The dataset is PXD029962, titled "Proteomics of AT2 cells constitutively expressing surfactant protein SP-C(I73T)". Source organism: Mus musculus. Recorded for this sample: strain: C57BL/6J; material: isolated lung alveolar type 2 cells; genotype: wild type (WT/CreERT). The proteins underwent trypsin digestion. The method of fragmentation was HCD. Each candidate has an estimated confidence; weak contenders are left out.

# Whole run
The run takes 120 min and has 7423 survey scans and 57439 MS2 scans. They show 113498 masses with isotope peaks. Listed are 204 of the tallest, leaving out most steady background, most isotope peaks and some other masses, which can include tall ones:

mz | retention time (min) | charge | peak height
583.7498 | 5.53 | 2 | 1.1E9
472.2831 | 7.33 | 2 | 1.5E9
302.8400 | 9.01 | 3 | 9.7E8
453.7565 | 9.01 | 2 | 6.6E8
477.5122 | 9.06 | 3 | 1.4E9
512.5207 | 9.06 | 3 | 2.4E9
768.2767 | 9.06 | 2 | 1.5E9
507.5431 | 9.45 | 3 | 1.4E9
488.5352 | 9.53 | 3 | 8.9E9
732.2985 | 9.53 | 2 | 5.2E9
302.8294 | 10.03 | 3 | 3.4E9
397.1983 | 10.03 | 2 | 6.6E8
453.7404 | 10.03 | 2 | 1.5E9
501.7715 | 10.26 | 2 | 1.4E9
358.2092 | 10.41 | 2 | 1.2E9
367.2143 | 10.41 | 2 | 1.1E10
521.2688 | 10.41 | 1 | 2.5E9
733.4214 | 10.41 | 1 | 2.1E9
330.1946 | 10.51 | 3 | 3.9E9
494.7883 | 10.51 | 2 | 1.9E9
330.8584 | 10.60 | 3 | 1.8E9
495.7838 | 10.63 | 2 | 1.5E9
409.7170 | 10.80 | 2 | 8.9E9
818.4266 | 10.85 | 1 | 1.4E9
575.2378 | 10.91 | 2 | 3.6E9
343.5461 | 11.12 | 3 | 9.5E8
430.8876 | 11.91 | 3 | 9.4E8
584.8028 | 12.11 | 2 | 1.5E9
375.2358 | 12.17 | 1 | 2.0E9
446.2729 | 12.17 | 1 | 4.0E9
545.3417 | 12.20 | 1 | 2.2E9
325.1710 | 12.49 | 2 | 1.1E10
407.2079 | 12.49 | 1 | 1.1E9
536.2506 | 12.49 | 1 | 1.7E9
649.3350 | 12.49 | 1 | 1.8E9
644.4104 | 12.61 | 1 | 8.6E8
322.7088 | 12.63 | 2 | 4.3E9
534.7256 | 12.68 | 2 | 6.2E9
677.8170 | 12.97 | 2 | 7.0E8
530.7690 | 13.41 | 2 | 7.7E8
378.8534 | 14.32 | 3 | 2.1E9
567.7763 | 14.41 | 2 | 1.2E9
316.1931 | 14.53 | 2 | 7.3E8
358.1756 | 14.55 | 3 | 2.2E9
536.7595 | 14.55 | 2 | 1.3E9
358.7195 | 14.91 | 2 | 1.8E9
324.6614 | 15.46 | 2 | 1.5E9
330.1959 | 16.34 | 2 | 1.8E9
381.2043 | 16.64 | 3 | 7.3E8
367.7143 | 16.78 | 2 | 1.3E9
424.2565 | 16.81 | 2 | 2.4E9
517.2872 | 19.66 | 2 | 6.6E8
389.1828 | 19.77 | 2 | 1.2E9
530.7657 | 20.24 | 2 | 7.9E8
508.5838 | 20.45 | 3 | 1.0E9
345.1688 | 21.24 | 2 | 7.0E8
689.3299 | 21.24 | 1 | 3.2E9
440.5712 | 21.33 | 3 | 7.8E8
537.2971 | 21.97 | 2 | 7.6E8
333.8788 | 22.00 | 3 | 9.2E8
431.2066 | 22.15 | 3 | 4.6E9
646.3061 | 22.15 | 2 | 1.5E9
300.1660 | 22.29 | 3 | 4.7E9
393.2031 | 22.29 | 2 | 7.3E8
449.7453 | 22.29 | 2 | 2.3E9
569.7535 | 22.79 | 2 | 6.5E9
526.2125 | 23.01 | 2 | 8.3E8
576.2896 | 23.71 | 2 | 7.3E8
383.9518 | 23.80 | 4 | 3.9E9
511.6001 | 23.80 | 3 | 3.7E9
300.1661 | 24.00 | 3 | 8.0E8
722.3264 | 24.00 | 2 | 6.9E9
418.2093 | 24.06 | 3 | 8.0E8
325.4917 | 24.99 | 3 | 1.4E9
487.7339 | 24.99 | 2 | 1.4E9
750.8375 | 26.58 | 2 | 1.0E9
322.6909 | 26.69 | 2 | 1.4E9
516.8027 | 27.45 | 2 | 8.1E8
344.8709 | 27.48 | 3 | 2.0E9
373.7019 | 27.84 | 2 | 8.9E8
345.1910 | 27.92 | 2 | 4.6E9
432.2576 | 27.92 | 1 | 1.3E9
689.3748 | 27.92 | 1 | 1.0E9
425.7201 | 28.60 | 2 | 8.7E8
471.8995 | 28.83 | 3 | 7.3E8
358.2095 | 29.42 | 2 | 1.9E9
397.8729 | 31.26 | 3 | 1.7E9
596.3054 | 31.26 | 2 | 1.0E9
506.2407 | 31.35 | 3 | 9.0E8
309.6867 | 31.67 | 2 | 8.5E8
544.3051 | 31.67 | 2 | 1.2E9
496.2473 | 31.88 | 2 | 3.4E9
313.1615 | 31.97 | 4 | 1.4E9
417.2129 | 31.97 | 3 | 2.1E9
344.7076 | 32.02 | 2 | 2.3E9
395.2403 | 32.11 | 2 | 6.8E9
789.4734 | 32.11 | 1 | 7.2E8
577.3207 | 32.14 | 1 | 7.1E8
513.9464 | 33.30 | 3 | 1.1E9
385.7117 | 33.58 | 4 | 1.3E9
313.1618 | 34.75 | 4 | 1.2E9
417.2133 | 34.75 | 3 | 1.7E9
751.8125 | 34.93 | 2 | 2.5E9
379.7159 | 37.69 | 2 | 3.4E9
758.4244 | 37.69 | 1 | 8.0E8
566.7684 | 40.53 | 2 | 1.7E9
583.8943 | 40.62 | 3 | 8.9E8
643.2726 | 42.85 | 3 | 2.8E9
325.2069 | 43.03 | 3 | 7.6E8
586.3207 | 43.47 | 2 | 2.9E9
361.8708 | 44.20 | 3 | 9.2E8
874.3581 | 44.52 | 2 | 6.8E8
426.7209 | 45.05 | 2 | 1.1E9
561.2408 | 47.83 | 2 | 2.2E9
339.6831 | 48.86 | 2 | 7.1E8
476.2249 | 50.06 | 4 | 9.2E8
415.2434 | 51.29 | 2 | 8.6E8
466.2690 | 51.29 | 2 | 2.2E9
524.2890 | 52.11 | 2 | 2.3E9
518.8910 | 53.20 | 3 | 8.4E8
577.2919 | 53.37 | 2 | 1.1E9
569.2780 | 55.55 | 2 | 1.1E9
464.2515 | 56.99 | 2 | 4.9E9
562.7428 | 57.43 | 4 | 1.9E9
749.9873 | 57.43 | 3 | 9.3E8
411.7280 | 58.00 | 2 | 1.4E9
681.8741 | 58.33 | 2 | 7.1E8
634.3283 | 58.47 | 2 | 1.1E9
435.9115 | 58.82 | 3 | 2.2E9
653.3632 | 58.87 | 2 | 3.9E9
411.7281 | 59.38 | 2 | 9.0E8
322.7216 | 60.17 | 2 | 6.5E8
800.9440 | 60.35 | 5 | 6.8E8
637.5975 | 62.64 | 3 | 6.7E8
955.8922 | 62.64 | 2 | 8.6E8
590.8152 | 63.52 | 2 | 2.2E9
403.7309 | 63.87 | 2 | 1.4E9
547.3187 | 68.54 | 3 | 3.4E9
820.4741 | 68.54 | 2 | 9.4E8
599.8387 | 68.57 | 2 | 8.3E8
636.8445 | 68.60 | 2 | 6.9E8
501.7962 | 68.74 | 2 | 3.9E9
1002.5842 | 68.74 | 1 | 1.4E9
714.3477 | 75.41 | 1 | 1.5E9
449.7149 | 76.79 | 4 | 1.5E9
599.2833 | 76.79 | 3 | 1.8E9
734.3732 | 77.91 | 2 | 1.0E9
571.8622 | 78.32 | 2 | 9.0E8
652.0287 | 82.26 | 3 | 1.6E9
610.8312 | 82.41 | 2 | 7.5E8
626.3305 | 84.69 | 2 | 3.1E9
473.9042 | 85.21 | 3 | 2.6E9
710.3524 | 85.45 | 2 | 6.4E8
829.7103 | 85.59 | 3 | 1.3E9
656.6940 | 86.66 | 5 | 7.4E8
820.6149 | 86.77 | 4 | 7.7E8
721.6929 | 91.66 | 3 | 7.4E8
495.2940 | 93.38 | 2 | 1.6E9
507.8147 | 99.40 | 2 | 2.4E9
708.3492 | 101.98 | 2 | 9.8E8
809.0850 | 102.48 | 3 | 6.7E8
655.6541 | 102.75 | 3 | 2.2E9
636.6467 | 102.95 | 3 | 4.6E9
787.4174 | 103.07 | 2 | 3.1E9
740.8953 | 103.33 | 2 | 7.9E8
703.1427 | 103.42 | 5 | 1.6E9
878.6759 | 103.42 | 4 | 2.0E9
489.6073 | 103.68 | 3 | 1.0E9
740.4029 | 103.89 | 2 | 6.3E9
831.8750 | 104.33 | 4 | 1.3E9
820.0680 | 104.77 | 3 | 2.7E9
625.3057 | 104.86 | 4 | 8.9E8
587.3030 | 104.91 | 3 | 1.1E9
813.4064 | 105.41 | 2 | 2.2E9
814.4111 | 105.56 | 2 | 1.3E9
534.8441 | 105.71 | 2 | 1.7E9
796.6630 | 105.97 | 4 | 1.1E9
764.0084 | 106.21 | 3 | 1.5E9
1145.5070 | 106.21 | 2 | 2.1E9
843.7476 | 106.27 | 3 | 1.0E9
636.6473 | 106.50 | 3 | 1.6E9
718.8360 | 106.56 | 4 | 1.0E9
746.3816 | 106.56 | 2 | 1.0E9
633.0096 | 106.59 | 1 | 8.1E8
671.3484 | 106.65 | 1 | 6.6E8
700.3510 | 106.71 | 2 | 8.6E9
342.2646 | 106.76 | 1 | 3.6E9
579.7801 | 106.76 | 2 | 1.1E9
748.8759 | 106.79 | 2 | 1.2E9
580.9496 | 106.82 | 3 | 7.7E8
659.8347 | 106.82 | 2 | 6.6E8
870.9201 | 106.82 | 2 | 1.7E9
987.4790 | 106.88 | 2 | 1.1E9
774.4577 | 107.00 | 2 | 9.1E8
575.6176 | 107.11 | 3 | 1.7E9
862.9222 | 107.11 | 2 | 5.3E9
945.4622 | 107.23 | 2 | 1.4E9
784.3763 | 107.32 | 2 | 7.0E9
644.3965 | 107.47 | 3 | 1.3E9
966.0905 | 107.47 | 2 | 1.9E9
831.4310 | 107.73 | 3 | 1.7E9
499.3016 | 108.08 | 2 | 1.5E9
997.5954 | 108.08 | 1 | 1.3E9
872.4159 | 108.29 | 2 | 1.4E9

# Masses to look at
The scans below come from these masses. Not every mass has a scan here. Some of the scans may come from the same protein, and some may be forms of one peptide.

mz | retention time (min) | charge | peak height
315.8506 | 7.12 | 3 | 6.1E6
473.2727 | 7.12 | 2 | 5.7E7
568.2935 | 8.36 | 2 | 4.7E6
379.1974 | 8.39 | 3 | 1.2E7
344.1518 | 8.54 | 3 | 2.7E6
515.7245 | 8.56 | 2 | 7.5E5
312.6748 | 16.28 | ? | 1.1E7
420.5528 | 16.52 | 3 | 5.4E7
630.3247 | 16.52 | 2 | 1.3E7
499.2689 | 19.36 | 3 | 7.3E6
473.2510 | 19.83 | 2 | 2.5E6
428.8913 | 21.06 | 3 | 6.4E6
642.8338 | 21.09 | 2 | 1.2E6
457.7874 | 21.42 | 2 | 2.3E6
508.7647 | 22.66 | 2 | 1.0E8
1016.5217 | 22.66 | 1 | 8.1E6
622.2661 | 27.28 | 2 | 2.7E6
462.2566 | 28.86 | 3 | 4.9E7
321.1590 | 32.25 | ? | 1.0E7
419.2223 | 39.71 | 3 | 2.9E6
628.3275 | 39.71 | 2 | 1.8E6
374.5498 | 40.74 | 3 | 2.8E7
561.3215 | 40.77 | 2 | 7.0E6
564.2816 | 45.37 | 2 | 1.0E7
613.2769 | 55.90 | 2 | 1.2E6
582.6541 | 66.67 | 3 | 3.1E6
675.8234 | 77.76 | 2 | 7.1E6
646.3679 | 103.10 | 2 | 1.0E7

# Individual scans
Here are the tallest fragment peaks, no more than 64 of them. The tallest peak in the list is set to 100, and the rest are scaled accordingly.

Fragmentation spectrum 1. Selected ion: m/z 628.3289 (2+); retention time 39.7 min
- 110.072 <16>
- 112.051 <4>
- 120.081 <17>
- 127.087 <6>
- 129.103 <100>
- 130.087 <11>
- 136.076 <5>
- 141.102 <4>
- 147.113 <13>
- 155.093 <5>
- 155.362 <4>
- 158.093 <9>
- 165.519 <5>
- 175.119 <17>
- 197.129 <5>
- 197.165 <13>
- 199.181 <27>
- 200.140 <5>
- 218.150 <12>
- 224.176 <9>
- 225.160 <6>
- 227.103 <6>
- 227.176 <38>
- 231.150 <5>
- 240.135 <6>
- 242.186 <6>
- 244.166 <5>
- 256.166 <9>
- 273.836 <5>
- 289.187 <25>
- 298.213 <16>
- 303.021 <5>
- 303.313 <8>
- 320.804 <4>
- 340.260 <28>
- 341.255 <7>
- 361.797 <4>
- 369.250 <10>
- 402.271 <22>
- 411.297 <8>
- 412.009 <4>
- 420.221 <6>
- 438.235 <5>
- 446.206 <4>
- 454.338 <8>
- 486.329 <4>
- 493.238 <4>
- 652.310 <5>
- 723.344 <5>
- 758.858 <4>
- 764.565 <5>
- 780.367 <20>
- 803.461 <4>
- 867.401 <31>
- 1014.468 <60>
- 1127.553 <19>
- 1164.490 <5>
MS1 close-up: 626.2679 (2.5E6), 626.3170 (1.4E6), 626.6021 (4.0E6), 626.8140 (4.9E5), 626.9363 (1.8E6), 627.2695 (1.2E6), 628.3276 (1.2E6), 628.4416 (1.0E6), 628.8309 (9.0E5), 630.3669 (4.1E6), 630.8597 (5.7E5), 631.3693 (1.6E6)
Proposed peptide: KLFSGATMASSR
Estimated confidence: 99%
Source protein: Mitochondrial dicarboxylate carrier (Slc25a10, Q9QZD8)
Marked peaks:
175.119: y1 +R
420.221: y4 +ASS
652.310: y6 +TM
723.344: y7 +A
780.367: y8 +G
867.401: y9 +S
1014.468: y10 +F
1127.553: y11 +L
242.186: b2 +KL
158.093: y1-NH3
224.176: b2-H2O
225.160: b2-NH3
120.081: immonium F

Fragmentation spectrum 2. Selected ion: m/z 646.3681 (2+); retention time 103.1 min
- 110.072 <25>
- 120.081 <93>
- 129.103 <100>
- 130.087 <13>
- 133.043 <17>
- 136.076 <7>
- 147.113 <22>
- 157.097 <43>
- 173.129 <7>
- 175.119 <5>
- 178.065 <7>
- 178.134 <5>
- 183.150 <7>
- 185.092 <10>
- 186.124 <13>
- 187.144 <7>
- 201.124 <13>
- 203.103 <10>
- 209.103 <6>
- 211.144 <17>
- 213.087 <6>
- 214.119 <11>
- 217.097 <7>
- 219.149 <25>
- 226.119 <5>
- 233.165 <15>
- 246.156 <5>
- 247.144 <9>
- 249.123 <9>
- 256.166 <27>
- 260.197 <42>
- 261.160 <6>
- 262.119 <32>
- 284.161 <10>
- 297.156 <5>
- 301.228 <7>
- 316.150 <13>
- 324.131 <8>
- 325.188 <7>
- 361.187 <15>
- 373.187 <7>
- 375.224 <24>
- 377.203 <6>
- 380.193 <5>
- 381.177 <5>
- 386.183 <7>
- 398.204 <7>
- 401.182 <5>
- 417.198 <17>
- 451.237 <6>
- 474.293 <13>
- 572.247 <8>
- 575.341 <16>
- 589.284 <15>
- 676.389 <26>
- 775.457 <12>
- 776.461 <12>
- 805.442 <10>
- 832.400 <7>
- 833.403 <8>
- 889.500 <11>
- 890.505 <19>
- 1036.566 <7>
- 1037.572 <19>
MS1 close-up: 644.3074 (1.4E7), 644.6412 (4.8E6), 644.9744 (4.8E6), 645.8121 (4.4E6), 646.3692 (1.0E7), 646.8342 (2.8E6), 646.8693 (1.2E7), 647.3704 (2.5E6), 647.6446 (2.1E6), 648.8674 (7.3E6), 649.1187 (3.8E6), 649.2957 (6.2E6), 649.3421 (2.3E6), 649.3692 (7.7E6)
Proposed peptide: GVVFNVTTVDLK
Estimated confidence: 99%
Source protein: Chloride intracellular channel protein 5 (Clic5, Q8BXK9)
Marked peaks:
147.113: y1 +K
260.197: y2 +L
375.224: y3 +D
474.293: y4 +V
575.341: y5 +T
676.389: y6 +T
775.457: y7 +V
889.500: y8 +N
1036.566: y9 +F
157.097: b2 +GV
256.166: b3 +V
130.087: y1-NH3
129.103: a2
173.129: int VT-CO
185.092: int TT-H2O
186.124: int NV-CO
201.124: int VT
203.103: int TT
214.119: int NV
219.149: int VF-CO
247.144: int VF
262.119: int FN
316.150: int TVD
361.187: int VFN
417.198: int TTVD
120.081: immonium F
776.461: y7 isotope

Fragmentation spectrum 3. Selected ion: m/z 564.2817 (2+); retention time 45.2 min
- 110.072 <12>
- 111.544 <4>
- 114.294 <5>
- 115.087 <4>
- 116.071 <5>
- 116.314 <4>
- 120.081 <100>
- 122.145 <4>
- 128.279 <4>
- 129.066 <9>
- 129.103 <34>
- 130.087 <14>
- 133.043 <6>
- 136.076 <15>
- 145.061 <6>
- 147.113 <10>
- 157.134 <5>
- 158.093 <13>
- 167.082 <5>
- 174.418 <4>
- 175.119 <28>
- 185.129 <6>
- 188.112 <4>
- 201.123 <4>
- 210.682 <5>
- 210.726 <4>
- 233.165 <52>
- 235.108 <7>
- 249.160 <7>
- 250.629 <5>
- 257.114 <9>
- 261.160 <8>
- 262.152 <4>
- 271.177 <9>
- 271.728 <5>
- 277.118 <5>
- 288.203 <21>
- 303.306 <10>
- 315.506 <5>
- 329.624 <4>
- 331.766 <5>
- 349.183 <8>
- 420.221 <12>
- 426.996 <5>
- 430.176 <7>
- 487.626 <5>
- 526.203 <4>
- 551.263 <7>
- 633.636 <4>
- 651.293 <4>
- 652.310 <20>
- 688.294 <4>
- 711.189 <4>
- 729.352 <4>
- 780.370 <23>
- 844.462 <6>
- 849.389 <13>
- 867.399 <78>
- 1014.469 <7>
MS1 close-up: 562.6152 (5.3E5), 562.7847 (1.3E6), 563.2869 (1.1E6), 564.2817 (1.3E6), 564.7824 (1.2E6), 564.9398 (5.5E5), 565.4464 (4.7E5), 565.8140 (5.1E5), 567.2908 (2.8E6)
Against scan 1, this peptide measures about 128.09 Da lighter. Recurring here: scan 1's y1, y4, y6, y8, y9 and y10.
Proposed peptide: LFSGATMASSR
Estimated confidence: 99%
Source protein: Mitochondrial dicarboxylate carrier (Slc25a10, Q9QZD8)
Marked peaks:
175.119: y1 +R
262.152: y2 +S
349.183: y3 +S
420.221: y4 +A
551.263: y5 +M
652.310: y6 +T
780.370: y8 +GA
867.399: y9 +S
1014.469: y10 +F
261.160: b2 +LF
158.093: y1-NH3
849.389: y9-H2O
233.165: a2
129.066: int GA
145.061: int SG
235.108: int FS
120.081: immonium F

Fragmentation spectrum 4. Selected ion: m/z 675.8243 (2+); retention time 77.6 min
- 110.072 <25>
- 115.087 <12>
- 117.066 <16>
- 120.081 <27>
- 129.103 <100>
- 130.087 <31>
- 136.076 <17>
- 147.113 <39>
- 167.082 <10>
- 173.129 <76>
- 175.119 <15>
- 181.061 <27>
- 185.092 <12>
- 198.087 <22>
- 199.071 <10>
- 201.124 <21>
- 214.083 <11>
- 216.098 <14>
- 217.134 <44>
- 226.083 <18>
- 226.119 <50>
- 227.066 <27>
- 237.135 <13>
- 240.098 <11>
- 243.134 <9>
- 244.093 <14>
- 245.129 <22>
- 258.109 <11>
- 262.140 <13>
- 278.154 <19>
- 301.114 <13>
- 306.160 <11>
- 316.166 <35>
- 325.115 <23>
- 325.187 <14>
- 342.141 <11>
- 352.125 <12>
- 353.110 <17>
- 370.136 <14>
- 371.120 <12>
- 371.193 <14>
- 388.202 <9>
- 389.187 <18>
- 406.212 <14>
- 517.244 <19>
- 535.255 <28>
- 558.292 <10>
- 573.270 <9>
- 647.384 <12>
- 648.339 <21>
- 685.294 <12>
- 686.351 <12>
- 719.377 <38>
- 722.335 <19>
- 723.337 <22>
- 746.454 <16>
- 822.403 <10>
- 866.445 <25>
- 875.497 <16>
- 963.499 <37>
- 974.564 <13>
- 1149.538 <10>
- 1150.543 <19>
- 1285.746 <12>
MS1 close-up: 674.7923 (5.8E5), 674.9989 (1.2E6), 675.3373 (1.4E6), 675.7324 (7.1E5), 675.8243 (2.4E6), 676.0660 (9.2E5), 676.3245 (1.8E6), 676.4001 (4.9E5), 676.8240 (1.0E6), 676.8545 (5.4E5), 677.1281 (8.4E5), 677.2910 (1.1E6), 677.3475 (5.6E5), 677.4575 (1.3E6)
Proposed peptide: QDGSPFAIEQMK
Estimated confidence: 99%
Source protein: 3-hydroxyisobutyryl-CoA hydrolase, mitochondrial (Hibch, Q8QZS1)
Marked peaks:
147.113: y1 +K
278.154: y2 +M
406.212: y3 +Q
535.255: y4 +E
648.339: y5 +I
719.377: y6 +A
866.445: y7 +F
963.499: y8 +P
244.093: b2 +QD
301.114: b3 +G
129.103: y1-H2O
130.087: y1-NH3
388.202: y3-H2O
389.187: y3-NH3
517.244: y4-H2O
226.083: b2-H2O
227.066: b2-NH3
370.136: b4-H2O
371.120: b4-NH3
685.294: b7-H2O
216.098: a2
316.166: int PFA
371.193: int IEQ
558.292: int PFAIE
686.351: int PFAIEQ
120.081: immonium F

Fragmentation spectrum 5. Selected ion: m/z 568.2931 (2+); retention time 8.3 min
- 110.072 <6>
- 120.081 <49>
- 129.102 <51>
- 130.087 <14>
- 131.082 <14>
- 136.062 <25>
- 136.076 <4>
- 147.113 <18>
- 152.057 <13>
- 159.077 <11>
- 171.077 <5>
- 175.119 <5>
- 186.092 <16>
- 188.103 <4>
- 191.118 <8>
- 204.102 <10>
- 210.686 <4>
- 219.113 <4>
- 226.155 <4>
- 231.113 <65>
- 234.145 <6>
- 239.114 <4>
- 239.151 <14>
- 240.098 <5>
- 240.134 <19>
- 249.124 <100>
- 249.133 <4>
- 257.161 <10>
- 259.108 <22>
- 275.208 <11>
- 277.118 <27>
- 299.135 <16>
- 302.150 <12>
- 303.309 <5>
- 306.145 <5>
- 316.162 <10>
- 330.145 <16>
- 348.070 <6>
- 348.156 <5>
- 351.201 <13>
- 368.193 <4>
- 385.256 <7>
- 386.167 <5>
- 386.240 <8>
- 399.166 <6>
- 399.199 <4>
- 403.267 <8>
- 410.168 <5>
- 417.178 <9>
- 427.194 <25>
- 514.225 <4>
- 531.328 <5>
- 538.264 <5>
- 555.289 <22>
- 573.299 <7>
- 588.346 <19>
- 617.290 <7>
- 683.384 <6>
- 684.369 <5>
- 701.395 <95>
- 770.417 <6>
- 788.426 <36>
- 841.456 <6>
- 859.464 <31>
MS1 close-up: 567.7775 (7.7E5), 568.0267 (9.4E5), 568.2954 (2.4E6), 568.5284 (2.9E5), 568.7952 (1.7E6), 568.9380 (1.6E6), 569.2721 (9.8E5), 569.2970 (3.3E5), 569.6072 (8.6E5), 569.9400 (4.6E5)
Proposed peptide: EFASP[+15.9949]GQQKK
Estimated confidence: 90%
Source protein: Voltage-gated monoatomic cation channel TMEM109 (Tmem109, Q3UBX0)
Marked peaks:
147.113: y1 +K
275.208: y2 +K
403.267: y3 +Q
531.328: y4 +Q
588.346: y5 +G
701.395: y6 +P[+15.9949]
351.201: y6++
788.426: y7 +S
859.464: y8 +A
277.118: b2 +EF
348.156: b3 +A
129.102: y1-H2O
130.087: y1-NH3
385.256: y3-H2O
386.240: y3-NH3
684.369: y6-NH3
770.417: y7-H2O
841.456: y8-H2O
259.108: b2-H2O
330.145: b3-H2O
417.178: b4-H2O
249.124: a2
131.082: int AS-CO
159.077: int AS
171.077: int P[+15.9949]G
191.118: int FA-CO
219.113: int FA
257.161: int QK
299.135: int P[+15.9949]GQ
306.145: int FAS
386.167: int SP[+15.9949]GQ
427.194: int P[+15.9949]GQQ
555.289: int P[+15.9949]GQQK
120.081: immonium F

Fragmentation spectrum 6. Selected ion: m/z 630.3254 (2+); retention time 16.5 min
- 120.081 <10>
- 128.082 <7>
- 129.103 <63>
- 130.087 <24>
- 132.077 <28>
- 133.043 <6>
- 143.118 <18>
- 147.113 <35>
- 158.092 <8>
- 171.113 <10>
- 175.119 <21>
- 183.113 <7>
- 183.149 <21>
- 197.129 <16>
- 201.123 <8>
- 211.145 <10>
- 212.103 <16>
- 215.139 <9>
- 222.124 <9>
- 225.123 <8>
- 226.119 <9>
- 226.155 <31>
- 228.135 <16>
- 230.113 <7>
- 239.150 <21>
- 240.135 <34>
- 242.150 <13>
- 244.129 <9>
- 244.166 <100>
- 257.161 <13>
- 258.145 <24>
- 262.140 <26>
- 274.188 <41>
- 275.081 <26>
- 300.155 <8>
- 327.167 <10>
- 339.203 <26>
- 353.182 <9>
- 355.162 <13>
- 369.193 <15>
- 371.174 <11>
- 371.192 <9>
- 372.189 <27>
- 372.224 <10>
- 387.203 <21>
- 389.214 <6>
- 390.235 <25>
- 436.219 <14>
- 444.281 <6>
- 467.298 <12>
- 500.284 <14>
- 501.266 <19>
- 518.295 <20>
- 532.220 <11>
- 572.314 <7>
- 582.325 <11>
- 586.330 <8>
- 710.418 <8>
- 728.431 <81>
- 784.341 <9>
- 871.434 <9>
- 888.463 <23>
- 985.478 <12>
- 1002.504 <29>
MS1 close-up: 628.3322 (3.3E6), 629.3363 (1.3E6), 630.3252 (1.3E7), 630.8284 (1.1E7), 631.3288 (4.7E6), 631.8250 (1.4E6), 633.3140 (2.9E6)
Proposed peptide: SGINC[+57.0215]PIQKDK
Estimated confidence: 99%
Source protein: NPC intracellular cholesterol transporter 2 (Npc2, Q9Z0J0)
Marked peaks:
147.113: y1 +K
262.140: y2 +D
390.235: y3 +K
518.295: y4 +Q
728.431: y6 +PI
888.463: y7 +C[+57.0215]
1002.504: y8 +N
258.145: b3 +SGI
372.189: b4 +N
532.220: b5 +C[+57.0215]
129.103: y1-H2O
130.087: y1-NH3
244.129: y2-H2O
372.224: y3-H2O
500.284: y4-H2O
501.266: y4-NH3
710.418: y6-H2O
871.434: y7-NH3
436.219: y7-NH3++
985.478: y8-NH3
240.135: b3-H2O
355.162: b4-NH3
339.203: int PIQ
371.174: int C[+57.0215]PI
467.298: int PIQK
582.325: int PIQKD
133.043: immonium C(cam)

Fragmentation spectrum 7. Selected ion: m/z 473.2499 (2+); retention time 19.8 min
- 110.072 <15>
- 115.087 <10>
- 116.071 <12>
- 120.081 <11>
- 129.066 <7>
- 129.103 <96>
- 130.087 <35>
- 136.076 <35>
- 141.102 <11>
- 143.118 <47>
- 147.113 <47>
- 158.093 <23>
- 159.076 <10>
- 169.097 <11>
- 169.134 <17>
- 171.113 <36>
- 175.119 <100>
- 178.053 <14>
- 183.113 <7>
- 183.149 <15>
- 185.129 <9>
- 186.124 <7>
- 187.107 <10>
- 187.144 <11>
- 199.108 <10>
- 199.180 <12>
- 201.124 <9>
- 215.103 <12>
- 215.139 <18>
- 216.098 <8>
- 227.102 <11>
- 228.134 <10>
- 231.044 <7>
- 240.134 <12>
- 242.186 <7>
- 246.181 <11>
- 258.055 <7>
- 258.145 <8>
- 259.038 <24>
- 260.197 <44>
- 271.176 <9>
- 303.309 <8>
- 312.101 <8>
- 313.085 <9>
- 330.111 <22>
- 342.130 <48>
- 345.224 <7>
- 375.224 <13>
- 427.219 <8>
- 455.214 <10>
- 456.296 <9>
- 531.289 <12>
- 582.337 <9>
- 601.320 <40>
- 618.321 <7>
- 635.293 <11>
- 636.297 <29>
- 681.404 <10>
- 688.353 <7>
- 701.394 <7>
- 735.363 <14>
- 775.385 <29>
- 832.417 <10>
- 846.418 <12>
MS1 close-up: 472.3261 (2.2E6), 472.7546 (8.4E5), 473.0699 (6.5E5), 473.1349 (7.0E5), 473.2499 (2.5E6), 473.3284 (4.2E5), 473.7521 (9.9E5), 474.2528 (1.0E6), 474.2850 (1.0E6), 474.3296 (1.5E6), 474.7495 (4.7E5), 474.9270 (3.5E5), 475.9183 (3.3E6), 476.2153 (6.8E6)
Proposed peptide: VASSPEDLK
Estimated confidence: 99%
Source protein: Small ribosomal subunit protein mS27 (Mrps27, Q8BK72)
Marked peaks:
147.113: y1 +K
260.197: y2 +L
375.224: y3 +D
601.320: y5 +PE
688.353: y6 +S
775.385: y7 +S
846.418: y8 +A
171.113: b2 +VA
258.145: b3 +S
129.103: y1-H2O
130.087: y1-NH3
242.186: y2-H2O
240.134: b3-H2O
143.118: a2
342.130: int PED
455.214: int PEDL

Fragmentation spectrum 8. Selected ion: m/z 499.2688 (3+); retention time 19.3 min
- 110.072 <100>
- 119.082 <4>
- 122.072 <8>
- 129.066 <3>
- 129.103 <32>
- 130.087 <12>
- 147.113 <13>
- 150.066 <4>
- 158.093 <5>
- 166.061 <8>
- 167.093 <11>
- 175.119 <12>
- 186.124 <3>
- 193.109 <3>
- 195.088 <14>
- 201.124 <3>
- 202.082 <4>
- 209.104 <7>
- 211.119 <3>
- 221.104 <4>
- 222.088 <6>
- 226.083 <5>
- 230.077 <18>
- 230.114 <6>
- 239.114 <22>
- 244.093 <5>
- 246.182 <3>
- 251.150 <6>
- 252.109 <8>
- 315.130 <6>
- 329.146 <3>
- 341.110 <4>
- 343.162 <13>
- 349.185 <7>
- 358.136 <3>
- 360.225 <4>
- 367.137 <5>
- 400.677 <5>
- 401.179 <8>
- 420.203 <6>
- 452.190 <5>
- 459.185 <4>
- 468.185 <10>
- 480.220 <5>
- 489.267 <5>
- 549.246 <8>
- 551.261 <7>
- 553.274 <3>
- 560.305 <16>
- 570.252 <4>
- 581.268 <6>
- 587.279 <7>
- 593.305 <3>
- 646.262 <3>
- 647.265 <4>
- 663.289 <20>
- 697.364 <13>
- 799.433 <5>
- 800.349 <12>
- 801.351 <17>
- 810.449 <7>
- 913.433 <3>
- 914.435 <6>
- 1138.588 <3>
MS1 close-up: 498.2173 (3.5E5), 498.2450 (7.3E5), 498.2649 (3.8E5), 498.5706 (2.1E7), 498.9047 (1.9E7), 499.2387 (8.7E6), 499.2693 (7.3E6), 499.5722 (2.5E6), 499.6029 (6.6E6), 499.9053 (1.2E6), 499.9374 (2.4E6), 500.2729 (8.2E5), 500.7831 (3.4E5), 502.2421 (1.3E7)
Proposed peptide: KTQNDVLHAENVK
Estimated confidence: 99%
Source protein: Radixin (Rdx, P26043)
Marked peaks:
147.113: y1 +K
246.182: y2 +V
360.225: y3 +N
489.267: y4 +E
560.305: y5 +A
697.364: y6 +H
349.185: y6++
810.449: y7 +L
1138.588: y10 +NDV
587.279: b5
799.433: b7 +VL
129.103: y1-H2O
130.087: y1-NH3
570.252: b5-NH3
315.130: int AEN
329.146: int NDV
343.162: int ENV
358.136: int QND
452.190: int HAEN
459.185: int TQND
110.072: immonium H

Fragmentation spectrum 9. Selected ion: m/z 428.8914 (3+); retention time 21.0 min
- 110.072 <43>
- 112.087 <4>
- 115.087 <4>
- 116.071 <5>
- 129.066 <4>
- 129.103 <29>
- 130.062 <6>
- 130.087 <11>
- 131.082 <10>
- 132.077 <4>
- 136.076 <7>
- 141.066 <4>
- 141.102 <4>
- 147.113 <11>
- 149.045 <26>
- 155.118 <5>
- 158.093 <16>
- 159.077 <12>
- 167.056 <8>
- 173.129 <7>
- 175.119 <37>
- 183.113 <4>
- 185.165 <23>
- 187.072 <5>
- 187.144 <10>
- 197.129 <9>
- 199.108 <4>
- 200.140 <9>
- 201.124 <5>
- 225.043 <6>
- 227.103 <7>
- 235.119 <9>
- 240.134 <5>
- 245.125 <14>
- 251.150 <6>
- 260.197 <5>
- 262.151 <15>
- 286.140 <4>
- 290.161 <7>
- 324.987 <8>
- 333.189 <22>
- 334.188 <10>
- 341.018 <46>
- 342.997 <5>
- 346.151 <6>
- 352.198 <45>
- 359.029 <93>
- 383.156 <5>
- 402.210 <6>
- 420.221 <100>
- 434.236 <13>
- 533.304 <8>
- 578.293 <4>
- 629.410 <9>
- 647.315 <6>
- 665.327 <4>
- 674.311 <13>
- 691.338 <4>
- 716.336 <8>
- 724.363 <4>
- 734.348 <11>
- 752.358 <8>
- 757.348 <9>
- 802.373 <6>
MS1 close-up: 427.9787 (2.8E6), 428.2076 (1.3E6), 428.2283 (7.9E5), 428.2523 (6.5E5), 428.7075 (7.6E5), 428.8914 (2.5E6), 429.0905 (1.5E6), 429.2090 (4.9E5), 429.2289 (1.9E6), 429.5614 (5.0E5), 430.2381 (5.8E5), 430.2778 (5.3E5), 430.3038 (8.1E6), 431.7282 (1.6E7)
Proposed peptide: TIHPESSISASR
Estimated confidence: 99%
Source protein: Centrosomal protein POC5 (Poc5, Q9DBS8)
Marked peaks:
175.119: y1 +R
262.151: y2 +S
333.189: y3 +A
420.221: y4 +S
533.304: y5 +I
352.198: b3 +TIH
578.293: b5 +PE
665.327: b6 +S
752.358: b7 +S
158.093: y1-NH3
245.125: y2-NH3
402.210: y4-H2O
197.129: b2-H2O
334.188: b3-H2O
647.315: b6-H2O
734.348: b7-H2O
187.144: a2
724.363: a7
131.082: int SA-CO
141.066: int SA-H2O
159.077: int SA
173.129: int SI-CO
183.113: int SI-H2O
199.108: int PE-CO
201.124: int SI
227.103: int PE
235.119: int HP
251.150: int IH
110.072: immonium H
112.087: immonium R-NH3

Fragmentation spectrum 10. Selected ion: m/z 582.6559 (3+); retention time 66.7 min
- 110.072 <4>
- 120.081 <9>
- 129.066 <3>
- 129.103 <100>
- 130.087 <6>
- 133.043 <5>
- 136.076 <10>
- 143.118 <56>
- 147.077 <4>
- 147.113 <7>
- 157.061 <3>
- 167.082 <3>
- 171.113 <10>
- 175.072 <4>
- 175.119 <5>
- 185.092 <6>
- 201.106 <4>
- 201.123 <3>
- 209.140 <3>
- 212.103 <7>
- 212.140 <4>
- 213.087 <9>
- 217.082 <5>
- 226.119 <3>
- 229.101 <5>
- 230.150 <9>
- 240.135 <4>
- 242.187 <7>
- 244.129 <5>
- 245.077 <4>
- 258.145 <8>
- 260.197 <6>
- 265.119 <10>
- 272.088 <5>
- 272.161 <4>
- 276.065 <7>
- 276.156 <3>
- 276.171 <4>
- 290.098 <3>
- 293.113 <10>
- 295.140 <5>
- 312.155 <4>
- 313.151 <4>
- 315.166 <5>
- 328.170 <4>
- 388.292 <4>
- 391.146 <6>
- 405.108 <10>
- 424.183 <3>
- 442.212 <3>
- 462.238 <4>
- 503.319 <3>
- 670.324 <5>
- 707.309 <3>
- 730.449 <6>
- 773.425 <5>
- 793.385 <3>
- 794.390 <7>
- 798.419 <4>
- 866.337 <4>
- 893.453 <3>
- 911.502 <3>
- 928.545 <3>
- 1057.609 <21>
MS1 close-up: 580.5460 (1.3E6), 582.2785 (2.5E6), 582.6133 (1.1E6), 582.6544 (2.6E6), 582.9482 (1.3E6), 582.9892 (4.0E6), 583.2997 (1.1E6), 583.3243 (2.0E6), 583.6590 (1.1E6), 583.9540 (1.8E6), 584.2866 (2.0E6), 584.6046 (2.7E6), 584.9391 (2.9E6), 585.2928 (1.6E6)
Proposed peptide: GLSSDTKPMVNLDKLK
Estimated confidence: 99%
Source protein: SAP domain-containing ribonucleoprotein (Sarnp, Q9D1J3)
Marked peaks:
147.113: y1 +K
260.197: y2 +L
388.292: y3 +K
503.319: y4 +D
730.449: y6 +NL
1057.609: y9 +PMV
171.113: b2 +GL
258.145: b3 +S
129.103: y1-H2O
130.087: y1-NH3
242.187: y2-H2O
240.135: b3-H2O
143.118: a2
230.150: a3
272.088: int SSD-H2O
290.098: int SSD
328.170: int PMV
391.146: int SSDT
442.212: int PMVN
670.324: int PMVNLD

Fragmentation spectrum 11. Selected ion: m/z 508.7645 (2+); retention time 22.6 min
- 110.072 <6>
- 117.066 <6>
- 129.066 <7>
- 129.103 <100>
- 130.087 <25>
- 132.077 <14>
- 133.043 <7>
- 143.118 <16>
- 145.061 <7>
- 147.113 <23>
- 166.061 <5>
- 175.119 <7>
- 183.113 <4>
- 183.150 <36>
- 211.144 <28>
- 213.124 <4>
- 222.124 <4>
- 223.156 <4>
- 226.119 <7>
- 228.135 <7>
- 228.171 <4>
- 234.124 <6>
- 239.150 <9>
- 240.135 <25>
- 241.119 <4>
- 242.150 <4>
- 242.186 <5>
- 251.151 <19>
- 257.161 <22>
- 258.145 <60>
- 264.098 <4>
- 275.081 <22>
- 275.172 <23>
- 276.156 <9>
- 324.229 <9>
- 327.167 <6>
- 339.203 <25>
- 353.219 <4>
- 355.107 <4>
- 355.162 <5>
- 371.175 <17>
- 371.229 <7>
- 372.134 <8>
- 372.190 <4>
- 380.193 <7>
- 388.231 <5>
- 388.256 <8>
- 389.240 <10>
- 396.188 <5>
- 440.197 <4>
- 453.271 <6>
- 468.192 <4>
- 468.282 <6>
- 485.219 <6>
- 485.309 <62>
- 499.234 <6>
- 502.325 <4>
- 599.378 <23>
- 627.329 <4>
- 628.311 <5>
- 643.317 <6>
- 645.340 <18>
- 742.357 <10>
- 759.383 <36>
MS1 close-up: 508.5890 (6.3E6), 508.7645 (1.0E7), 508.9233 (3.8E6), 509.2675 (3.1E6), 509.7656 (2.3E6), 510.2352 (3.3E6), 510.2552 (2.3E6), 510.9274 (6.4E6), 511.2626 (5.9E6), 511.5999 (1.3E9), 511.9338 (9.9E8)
Compared with scan 6, the neutral mass is about 243.12 Da lighter. Shared peaks include scan 6's b3, b4 and y1. Moved by the same mass: that scan's y4 to 275.172 (y2 here), y6 to 485.309 (y4 here), y7 to 645.340 (y5 here), y8 to 759.383 (y6 here).
Proposed peptide: SGINC[+57.0215]PIQK
Estimated confidence: 99%
Source protein: NPC intracellular cholesterol transporter 2 (Npc2, Q9Z0J0)
Marked peaks:
147.113: y1 +K
275.172: y2 +Q
388.256: y3 +I
485.309: y4 +P
645.340: y5 +C[+57.0215]
759.383: y6 +N
380.193: y6++
145.061: b2 +SG
258.145: b3 +I
372.190: b4 +N
742.357: b7 +C[+57.0215]PI
129.103: y1-H2O
130.087: y1-NH3
257.161: y2-H2O
371.229: y3-NH3
468.282: y4-NH3
628.311: y5-NH3
240.135: b3-H2O
355.162: b4-NH3
117.066: a2
339.203: int PIQ
371.175: int C[+57.0215]PI
372.134: int NC[+57.0215]P
485.219: int INC[+57.0215]P
499.234: int C[+57.0215]PIQ
133.043: immonium C(cam)

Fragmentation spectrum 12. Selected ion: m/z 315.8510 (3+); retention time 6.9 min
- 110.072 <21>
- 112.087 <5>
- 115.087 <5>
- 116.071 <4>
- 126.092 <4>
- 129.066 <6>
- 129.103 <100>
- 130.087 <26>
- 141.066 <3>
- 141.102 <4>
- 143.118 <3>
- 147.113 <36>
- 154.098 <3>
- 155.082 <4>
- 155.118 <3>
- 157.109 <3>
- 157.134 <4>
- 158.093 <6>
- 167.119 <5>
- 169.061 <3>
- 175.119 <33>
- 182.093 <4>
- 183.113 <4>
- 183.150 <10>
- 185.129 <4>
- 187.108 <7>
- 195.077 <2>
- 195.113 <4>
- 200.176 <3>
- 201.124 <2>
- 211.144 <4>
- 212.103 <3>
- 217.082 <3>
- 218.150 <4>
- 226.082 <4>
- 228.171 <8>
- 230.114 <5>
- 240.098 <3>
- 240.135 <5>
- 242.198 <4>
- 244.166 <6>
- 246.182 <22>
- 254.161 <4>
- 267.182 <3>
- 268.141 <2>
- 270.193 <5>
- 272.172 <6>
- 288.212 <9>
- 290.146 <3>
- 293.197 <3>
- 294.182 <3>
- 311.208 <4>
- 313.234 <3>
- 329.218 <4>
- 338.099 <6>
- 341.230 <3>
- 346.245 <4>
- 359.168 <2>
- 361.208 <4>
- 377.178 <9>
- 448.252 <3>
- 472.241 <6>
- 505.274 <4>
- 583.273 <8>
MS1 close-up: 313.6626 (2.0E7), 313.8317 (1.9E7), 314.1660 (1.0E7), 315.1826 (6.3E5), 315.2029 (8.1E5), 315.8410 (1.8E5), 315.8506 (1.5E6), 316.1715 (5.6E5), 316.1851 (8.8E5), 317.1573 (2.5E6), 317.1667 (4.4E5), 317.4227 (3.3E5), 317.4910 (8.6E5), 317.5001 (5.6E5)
Proposed peptide: KVTQQDVK
Estimated confidence: 98%
Source protein: Radixin (Rdx, P26043)
Marked peaks:
147.113: y1 +K
246.182: y2 +V
361.208: y3 +D
228.171: b2 +KV
329.218: b3 +T
129.103: y1-H2O
130.087: y1-NH3
472.241: y4-NH3
211.144: b2-NH3
311.208: b3-H2O
200.176: a2

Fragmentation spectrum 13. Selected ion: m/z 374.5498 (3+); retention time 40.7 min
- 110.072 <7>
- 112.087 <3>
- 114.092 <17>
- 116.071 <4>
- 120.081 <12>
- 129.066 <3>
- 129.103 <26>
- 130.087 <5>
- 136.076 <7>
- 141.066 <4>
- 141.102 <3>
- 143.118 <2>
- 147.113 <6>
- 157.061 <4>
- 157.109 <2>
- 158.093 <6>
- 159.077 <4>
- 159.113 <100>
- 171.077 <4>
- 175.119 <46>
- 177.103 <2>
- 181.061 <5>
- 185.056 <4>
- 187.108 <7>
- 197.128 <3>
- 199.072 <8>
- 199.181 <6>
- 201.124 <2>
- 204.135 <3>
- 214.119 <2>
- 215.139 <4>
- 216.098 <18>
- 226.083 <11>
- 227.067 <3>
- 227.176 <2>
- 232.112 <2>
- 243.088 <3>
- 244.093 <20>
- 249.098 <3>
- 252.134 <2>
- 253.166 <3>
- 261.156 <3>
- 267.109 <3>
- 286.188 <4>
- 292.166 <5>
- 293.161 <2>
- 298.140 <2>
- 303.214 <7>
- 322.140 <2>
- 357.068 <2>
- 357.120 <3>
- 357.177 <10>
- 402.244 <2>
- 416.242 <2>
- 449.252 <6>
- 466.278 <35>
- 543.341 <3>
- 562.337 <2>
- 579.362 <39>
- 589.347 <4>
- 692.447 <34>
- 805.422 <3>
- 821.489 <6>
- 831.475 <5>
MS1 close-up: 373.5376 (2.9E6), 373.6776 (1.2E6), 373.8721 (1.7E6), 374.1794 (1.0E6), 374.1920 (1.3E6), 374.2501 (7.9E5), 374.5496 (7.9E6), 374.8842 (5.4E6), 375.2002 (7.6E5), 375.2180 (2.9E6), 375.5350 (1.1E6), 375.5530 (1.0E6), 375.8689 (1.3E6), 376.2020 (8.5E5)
Proposed peptide: SVNELIYKR
Estimated confidence: 99%
Source protein: Large ribosomal subunit protein uL30 (Rpl7, P14148)
Marked peaks:
175.119: y1 +R
303.214: y2 +K
466.278: y3 +Y
579.362: y4 +I
692.447: y5 +L
821.489: y6 +E
187.108: b2 +SV
157.109: y1-H2O
158.093: y1-NH3
286.188: y2-NH3
449.252: y3-NH3
562.337: y4-NH3
402.244: y6-H2O++
159.113: a2
199.181: int LI-CO
214.119: int VN
216.098: int NE-CO
226.083: int NE-H2O
227.176: int LI
244.093: int NE
292.166: int YK
357.177: int NEL
112.087: immonium R-NH3
136.076: immonium Y

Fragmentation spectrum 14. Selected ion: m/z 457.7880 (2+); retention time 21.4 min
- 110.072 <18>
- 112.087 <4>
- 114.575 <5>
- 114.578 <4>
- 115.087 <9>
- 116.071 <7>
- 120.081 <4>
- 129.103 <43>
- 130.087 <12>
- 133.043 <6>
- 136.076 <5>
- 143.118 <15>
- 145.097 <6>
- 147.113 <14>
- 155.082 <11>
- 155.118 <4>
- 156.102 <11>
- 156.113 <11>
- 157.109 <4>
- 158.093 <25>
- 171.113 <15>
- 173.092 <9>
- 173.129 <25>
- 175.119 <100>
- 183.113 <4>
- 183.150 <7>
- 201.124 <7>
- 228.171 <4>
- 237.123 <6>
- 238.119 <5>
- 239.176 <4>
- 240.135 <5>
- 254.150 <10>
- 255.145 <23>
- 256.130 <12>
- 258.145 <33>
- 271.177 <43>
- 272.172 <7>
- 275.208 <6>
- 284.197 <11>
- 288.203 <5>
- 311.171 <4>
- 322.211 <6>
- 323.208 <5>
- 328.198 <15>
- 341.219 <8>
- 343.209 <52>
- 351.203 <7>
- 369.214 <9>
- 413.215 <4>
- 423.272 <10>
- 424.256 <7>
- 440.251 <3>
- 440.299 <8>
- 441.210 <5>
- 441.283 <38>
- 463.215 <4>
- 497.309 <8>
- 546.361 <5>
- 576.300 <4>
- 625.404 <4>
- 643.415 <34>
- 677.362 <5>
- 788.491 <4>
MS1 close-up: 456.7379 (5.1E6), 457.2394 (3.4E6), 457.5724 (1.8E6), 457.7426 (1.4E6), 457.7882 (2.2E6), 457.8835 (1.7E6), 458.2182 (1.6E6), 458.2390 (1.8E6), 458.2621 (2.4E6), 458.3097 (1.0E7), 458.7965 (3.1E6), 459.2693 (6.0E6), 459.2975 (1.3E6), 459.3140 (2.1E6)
Proposed peptide: ATVPGTLKK
Estimated confidence: 99%
Source protein: Large ribosomal subunit protein uL30 (Rpl7, P14148)
Marked peaks:
147.113: y1 +K
275.208: y2 +K
546.361: y5 +GTL
643.415: y6 +P
322.211: y6++
173.092: b2 +AT
369.214: b4 +VP
129.103: y1-H2O
130.087: y1-NH3
625.404: y6-H2O
155.082: b2-H2O
254.150: b3-H2O
351.203: b4-H2O
145.097: a2
341.219: a4

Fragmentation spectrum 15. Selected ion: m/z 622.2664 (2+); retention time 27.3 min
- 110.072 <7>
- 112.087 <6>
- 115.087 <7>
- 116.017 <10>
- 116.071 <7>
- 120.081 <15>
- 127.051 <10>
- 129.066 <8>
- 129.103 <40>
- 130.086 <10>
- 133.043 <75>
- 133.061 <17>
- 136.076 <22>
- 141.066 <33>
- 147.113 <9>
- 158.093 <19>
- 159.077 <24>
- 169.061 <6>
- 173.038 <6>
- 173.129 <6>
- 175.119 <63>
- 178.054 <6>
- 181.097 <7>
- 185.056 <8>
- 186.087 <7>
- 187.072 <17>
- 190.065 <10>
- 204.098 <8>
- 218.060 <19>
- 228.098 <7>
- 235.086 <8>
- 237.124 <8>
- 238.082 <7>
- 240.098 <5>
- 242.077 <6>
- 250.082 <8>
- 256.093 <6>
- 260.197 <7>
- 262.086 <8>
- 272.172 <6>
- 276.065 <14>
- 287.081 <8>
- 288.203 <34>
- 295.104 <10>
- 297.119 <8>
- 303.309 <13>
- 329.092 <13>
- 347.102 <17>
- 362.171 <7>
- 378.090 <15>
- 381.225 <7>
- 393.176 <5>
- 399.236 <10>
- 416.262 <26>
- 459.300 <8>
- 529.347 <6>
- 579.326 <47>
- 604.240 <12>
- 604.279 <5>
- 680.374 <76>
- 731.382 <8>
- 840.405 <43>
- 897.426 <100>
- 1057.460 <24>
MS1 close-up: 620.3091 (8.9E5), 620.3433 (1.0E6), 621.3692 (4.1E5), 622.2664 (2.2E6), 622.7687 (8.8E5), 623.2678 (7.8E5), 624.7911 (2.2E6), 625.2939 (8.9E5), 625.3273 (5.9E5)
Proposed peptide: ADC[+57.0215]GC[+57.0215]TYQLR
Estimated confidence: 99%
Source protein: F-box only protein 6 (Fbxo6, Q9QZN4)
Marked peaks:
175.119: y1 +R
288.203: y2 +L
416.262: y3 +Q
579.326: y4 +Y
680.374: y5 +T
840.405: y6 +C[+57.0215]
897.426: y7 +G
1057.460: y8 +C[+57.0215]
187.072: b2 +AD
347.102: b3 +C[+57.0215]
158.093: y1-NH3
399.236: y3-NH3
169.061: b2-H2O
329.092: b3-H2O
159.077: a2
190.065: int C[+57.0215]G-CO
218.060: int C[+57.0215]G
262.086: int C[+57.0215]T
276.065: int DC[+57.0215]
378.090: int C[+57.0215]GC[+57.0215]
393.176: int TYQ
112.087: immonium R-NH3
133.043: immonium C(cam)
136.076: immonium Y

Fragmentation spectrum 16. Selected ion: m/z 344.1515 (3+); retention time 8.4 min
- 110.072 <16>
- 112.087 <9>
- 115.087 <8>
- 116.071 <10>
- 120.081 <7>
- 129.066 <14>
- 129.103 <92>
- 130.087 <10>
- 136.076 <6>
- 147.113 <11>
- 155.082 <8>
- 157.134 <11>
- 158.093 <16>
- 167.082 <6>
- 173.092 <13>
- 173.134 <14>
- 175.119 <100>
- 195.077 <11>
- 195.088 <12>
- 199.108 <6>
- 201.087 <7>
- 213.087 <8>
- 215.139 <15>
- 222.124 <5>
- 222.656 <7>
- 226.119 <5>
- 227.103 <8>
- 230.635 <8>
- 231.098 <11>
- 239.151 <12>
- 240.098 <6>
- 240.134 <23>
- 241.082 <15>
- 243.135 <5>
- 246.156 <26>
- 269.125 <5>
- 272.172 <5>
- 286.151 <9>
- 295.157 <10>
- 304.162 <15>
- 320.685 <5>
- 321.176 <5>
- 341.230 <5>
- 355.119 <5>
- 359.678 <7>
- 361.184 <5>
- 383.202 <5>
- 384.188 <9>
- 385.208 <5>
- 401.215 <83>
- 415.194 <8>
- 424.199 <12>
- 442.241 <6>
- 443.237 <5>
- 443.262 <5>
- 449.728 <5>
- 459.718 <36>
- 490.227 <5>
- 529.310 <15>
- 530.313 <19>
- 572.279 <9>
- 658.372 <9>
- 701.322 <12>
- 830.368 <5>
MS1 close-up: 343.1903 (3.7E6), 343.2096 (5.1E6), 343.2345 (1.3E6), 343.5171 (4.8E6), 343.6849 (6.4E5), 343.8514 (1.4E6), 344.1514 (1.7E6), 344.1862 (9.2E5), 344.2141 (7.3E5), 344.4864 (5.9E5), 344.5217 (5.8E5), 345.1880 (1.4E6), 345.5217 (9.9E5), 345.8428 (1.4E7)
Proposed peptide: GHC[+57.0215]SVEDAR
Estimated confidence: 99%
Source protein: Isoform 2 of Interferon-stimulated gene 20 kDa protein (Isg20, Q9JL16-2) (or a close relative)
Marked peaks:
175.119: y1 +R
246.156: y2 +A
361.184: y3 +D
490.227: y4 +E
195.088: b2 +GH
355.119: b3 +C[+57.0215]
158.093: y1-NH3
110.072: immonium H
112.087: immonium R-NH3

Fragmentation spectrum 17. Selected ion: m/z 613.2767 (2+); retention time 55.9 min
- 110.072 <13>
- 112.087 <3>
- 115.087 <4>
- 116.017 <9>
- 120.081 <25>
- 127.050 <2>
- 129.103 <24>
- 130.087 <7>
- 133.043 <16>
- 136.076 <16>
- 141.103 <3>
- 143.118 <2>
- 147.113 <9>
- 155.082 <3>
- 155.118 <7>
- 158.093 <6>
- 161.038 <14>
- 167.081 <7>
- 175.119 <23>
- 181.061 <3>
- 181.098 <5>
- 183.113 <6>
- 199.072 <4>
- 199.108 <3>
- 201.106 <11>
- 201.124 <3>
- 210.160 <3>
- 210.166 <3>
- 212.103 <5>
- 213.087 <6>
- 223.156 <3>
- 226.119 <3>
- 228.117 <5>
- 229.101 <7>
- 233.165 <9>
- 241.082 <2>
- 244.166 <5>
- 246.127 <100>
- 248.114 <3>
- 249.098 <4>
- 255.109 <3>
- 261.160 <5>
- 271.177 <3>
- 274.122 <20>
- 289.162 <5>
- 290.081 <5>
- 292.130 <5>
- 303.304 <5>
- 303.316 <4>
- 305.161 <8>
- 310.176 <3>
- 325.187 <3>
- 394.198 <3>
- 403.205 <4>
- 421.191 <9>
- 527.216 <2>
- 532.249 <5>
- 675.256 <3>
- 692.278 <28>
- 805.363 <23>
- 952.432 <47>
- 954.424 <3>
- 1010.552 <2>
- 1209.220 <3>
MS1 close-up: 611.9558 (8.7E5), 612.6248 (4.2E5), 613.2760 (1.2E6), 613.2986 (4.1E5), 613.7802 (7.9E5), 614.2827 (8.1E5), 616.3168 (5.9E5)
Proposed peptide: C[+57.0215]IFIC[+57.0215]ENNR
Estimated confidence: 99%
Source protein: Pyruvate dehydrogenase E1 component subunit alpha, somatic form, mitochondrial (Pdha1, P35486)
Marked peaks:
175.119: y1 +R
289.162: y2 +N
403.205: y3 +N
532.249: y4 +E
692.278: y5 +C[+57.0215]
805.363: y6 +I
952.432: y7 +F
274.122: b2 +C[+57.0215]I
421.191: b3 +F
158.093: y1-NH3
675.256: y5-NH3
133.043: a1
246.127: a2
233.165: int IF-CO
261.160: int IF
290.081: int C[+57.0215]E
112.087: immonium R-NH3
120.081: immonium F

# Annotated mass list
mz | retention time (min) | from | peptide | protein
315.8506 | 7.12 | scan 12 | KVTQQDVK | Rdx
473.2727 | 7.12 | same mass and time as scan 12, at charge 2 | KVTQQDVK | Rdx
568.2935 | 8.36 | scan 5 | EFASP[+15.9949]GQQKK | Tmem109
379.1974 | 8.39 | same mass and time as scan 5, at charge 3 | EFASP[+15.9949]GQQKK | Tmem109
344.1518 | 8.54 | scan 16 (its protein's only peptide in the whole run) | GHC[+57.0215]SVEDAR | Isg20 (or a close relative) (rests on one peptide)
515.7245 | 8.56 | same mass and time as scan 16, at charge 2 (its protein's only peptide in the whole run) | GHC[+57.0215]SVEDAR | Isg20 (or a close relative) (rests on one peptide)
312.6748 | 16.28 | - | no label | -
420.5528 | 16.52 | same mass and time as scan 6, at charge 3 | SGINC[+57.0215]PIQKDK | Npc2
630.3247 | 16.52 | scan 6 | SGINC[+57.0215]PIQKDK | Npc2
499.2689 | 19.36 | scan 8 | KTQNDVLHAENVK | Rdx
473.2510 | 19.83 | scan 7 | VASSPEDLK | Mrps27
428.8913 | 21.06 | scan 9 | TIHPESSISASR | Poc5
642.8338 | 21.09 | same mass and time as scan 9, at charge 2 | TIHPESSISASR | Poc5
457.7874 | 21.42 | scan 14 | ATVPGTLKK | Rpl7
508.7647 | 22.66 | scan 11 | SGINC[+57.0215]PIQK | Npc2
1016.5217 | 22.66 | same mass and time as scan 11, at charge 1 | SGINC[+57.0215]PIQK | Npc2
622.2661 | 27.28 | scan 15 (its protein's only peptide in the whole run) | ADC[+57.0215]GC[+57.0215]TYQLR | Fbxo6 (rests on one peptide)
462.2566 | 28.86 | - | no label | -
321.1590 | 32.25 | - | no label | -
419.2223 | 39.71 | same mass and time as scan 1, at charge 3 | KLFSGATMASSR | Slc25a10
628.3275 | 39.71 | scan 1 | KLFSGATMASSR | Slc25a10
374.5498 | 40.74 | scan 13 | SVNELIYKR | Rpl7
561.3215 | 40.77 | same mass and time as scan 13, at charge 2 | SVNELIYKR | Rpl7
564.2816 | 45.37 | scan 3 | LFSGATMASSR | Slc25a10
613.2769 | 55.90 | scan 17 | C[+57.0215]IFIC[+57.0215]ENNR | Pdha1
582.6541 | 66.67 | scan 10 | GLSSDTKPMVNLDKLK | Sarnp
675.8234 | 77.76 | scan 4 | QDGSPFAIEQMK | Hibch
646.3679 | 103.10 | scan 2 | GVVFNVTTVDLK | Clic5

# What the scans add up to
- Scans 1 and 3: 2 peptides of Mitochondrial dicarboxylate carrier (Slc25a10, Q9QZD8). These scans cover residues 158-169 of its 287 residues.
- Scans 6 and 11: 2 peptides of NPC intracellular cholesterol transporter 2 (Npc2, Q9Z0J0). These scans cover residues 95-105 of its 149 residues.
- Scans 8 and 12: 2 peptides of Radixin (Rdx, P26043). These scans cover residues 64-71 and 544-556 of its 583 residues.
- Scans 13 and 14: 2 peptides of Large ribosomal subunit protein uL30 (Rpl7, P14148). These scans cover residues 12-20 and 171-179 of its 270 residues.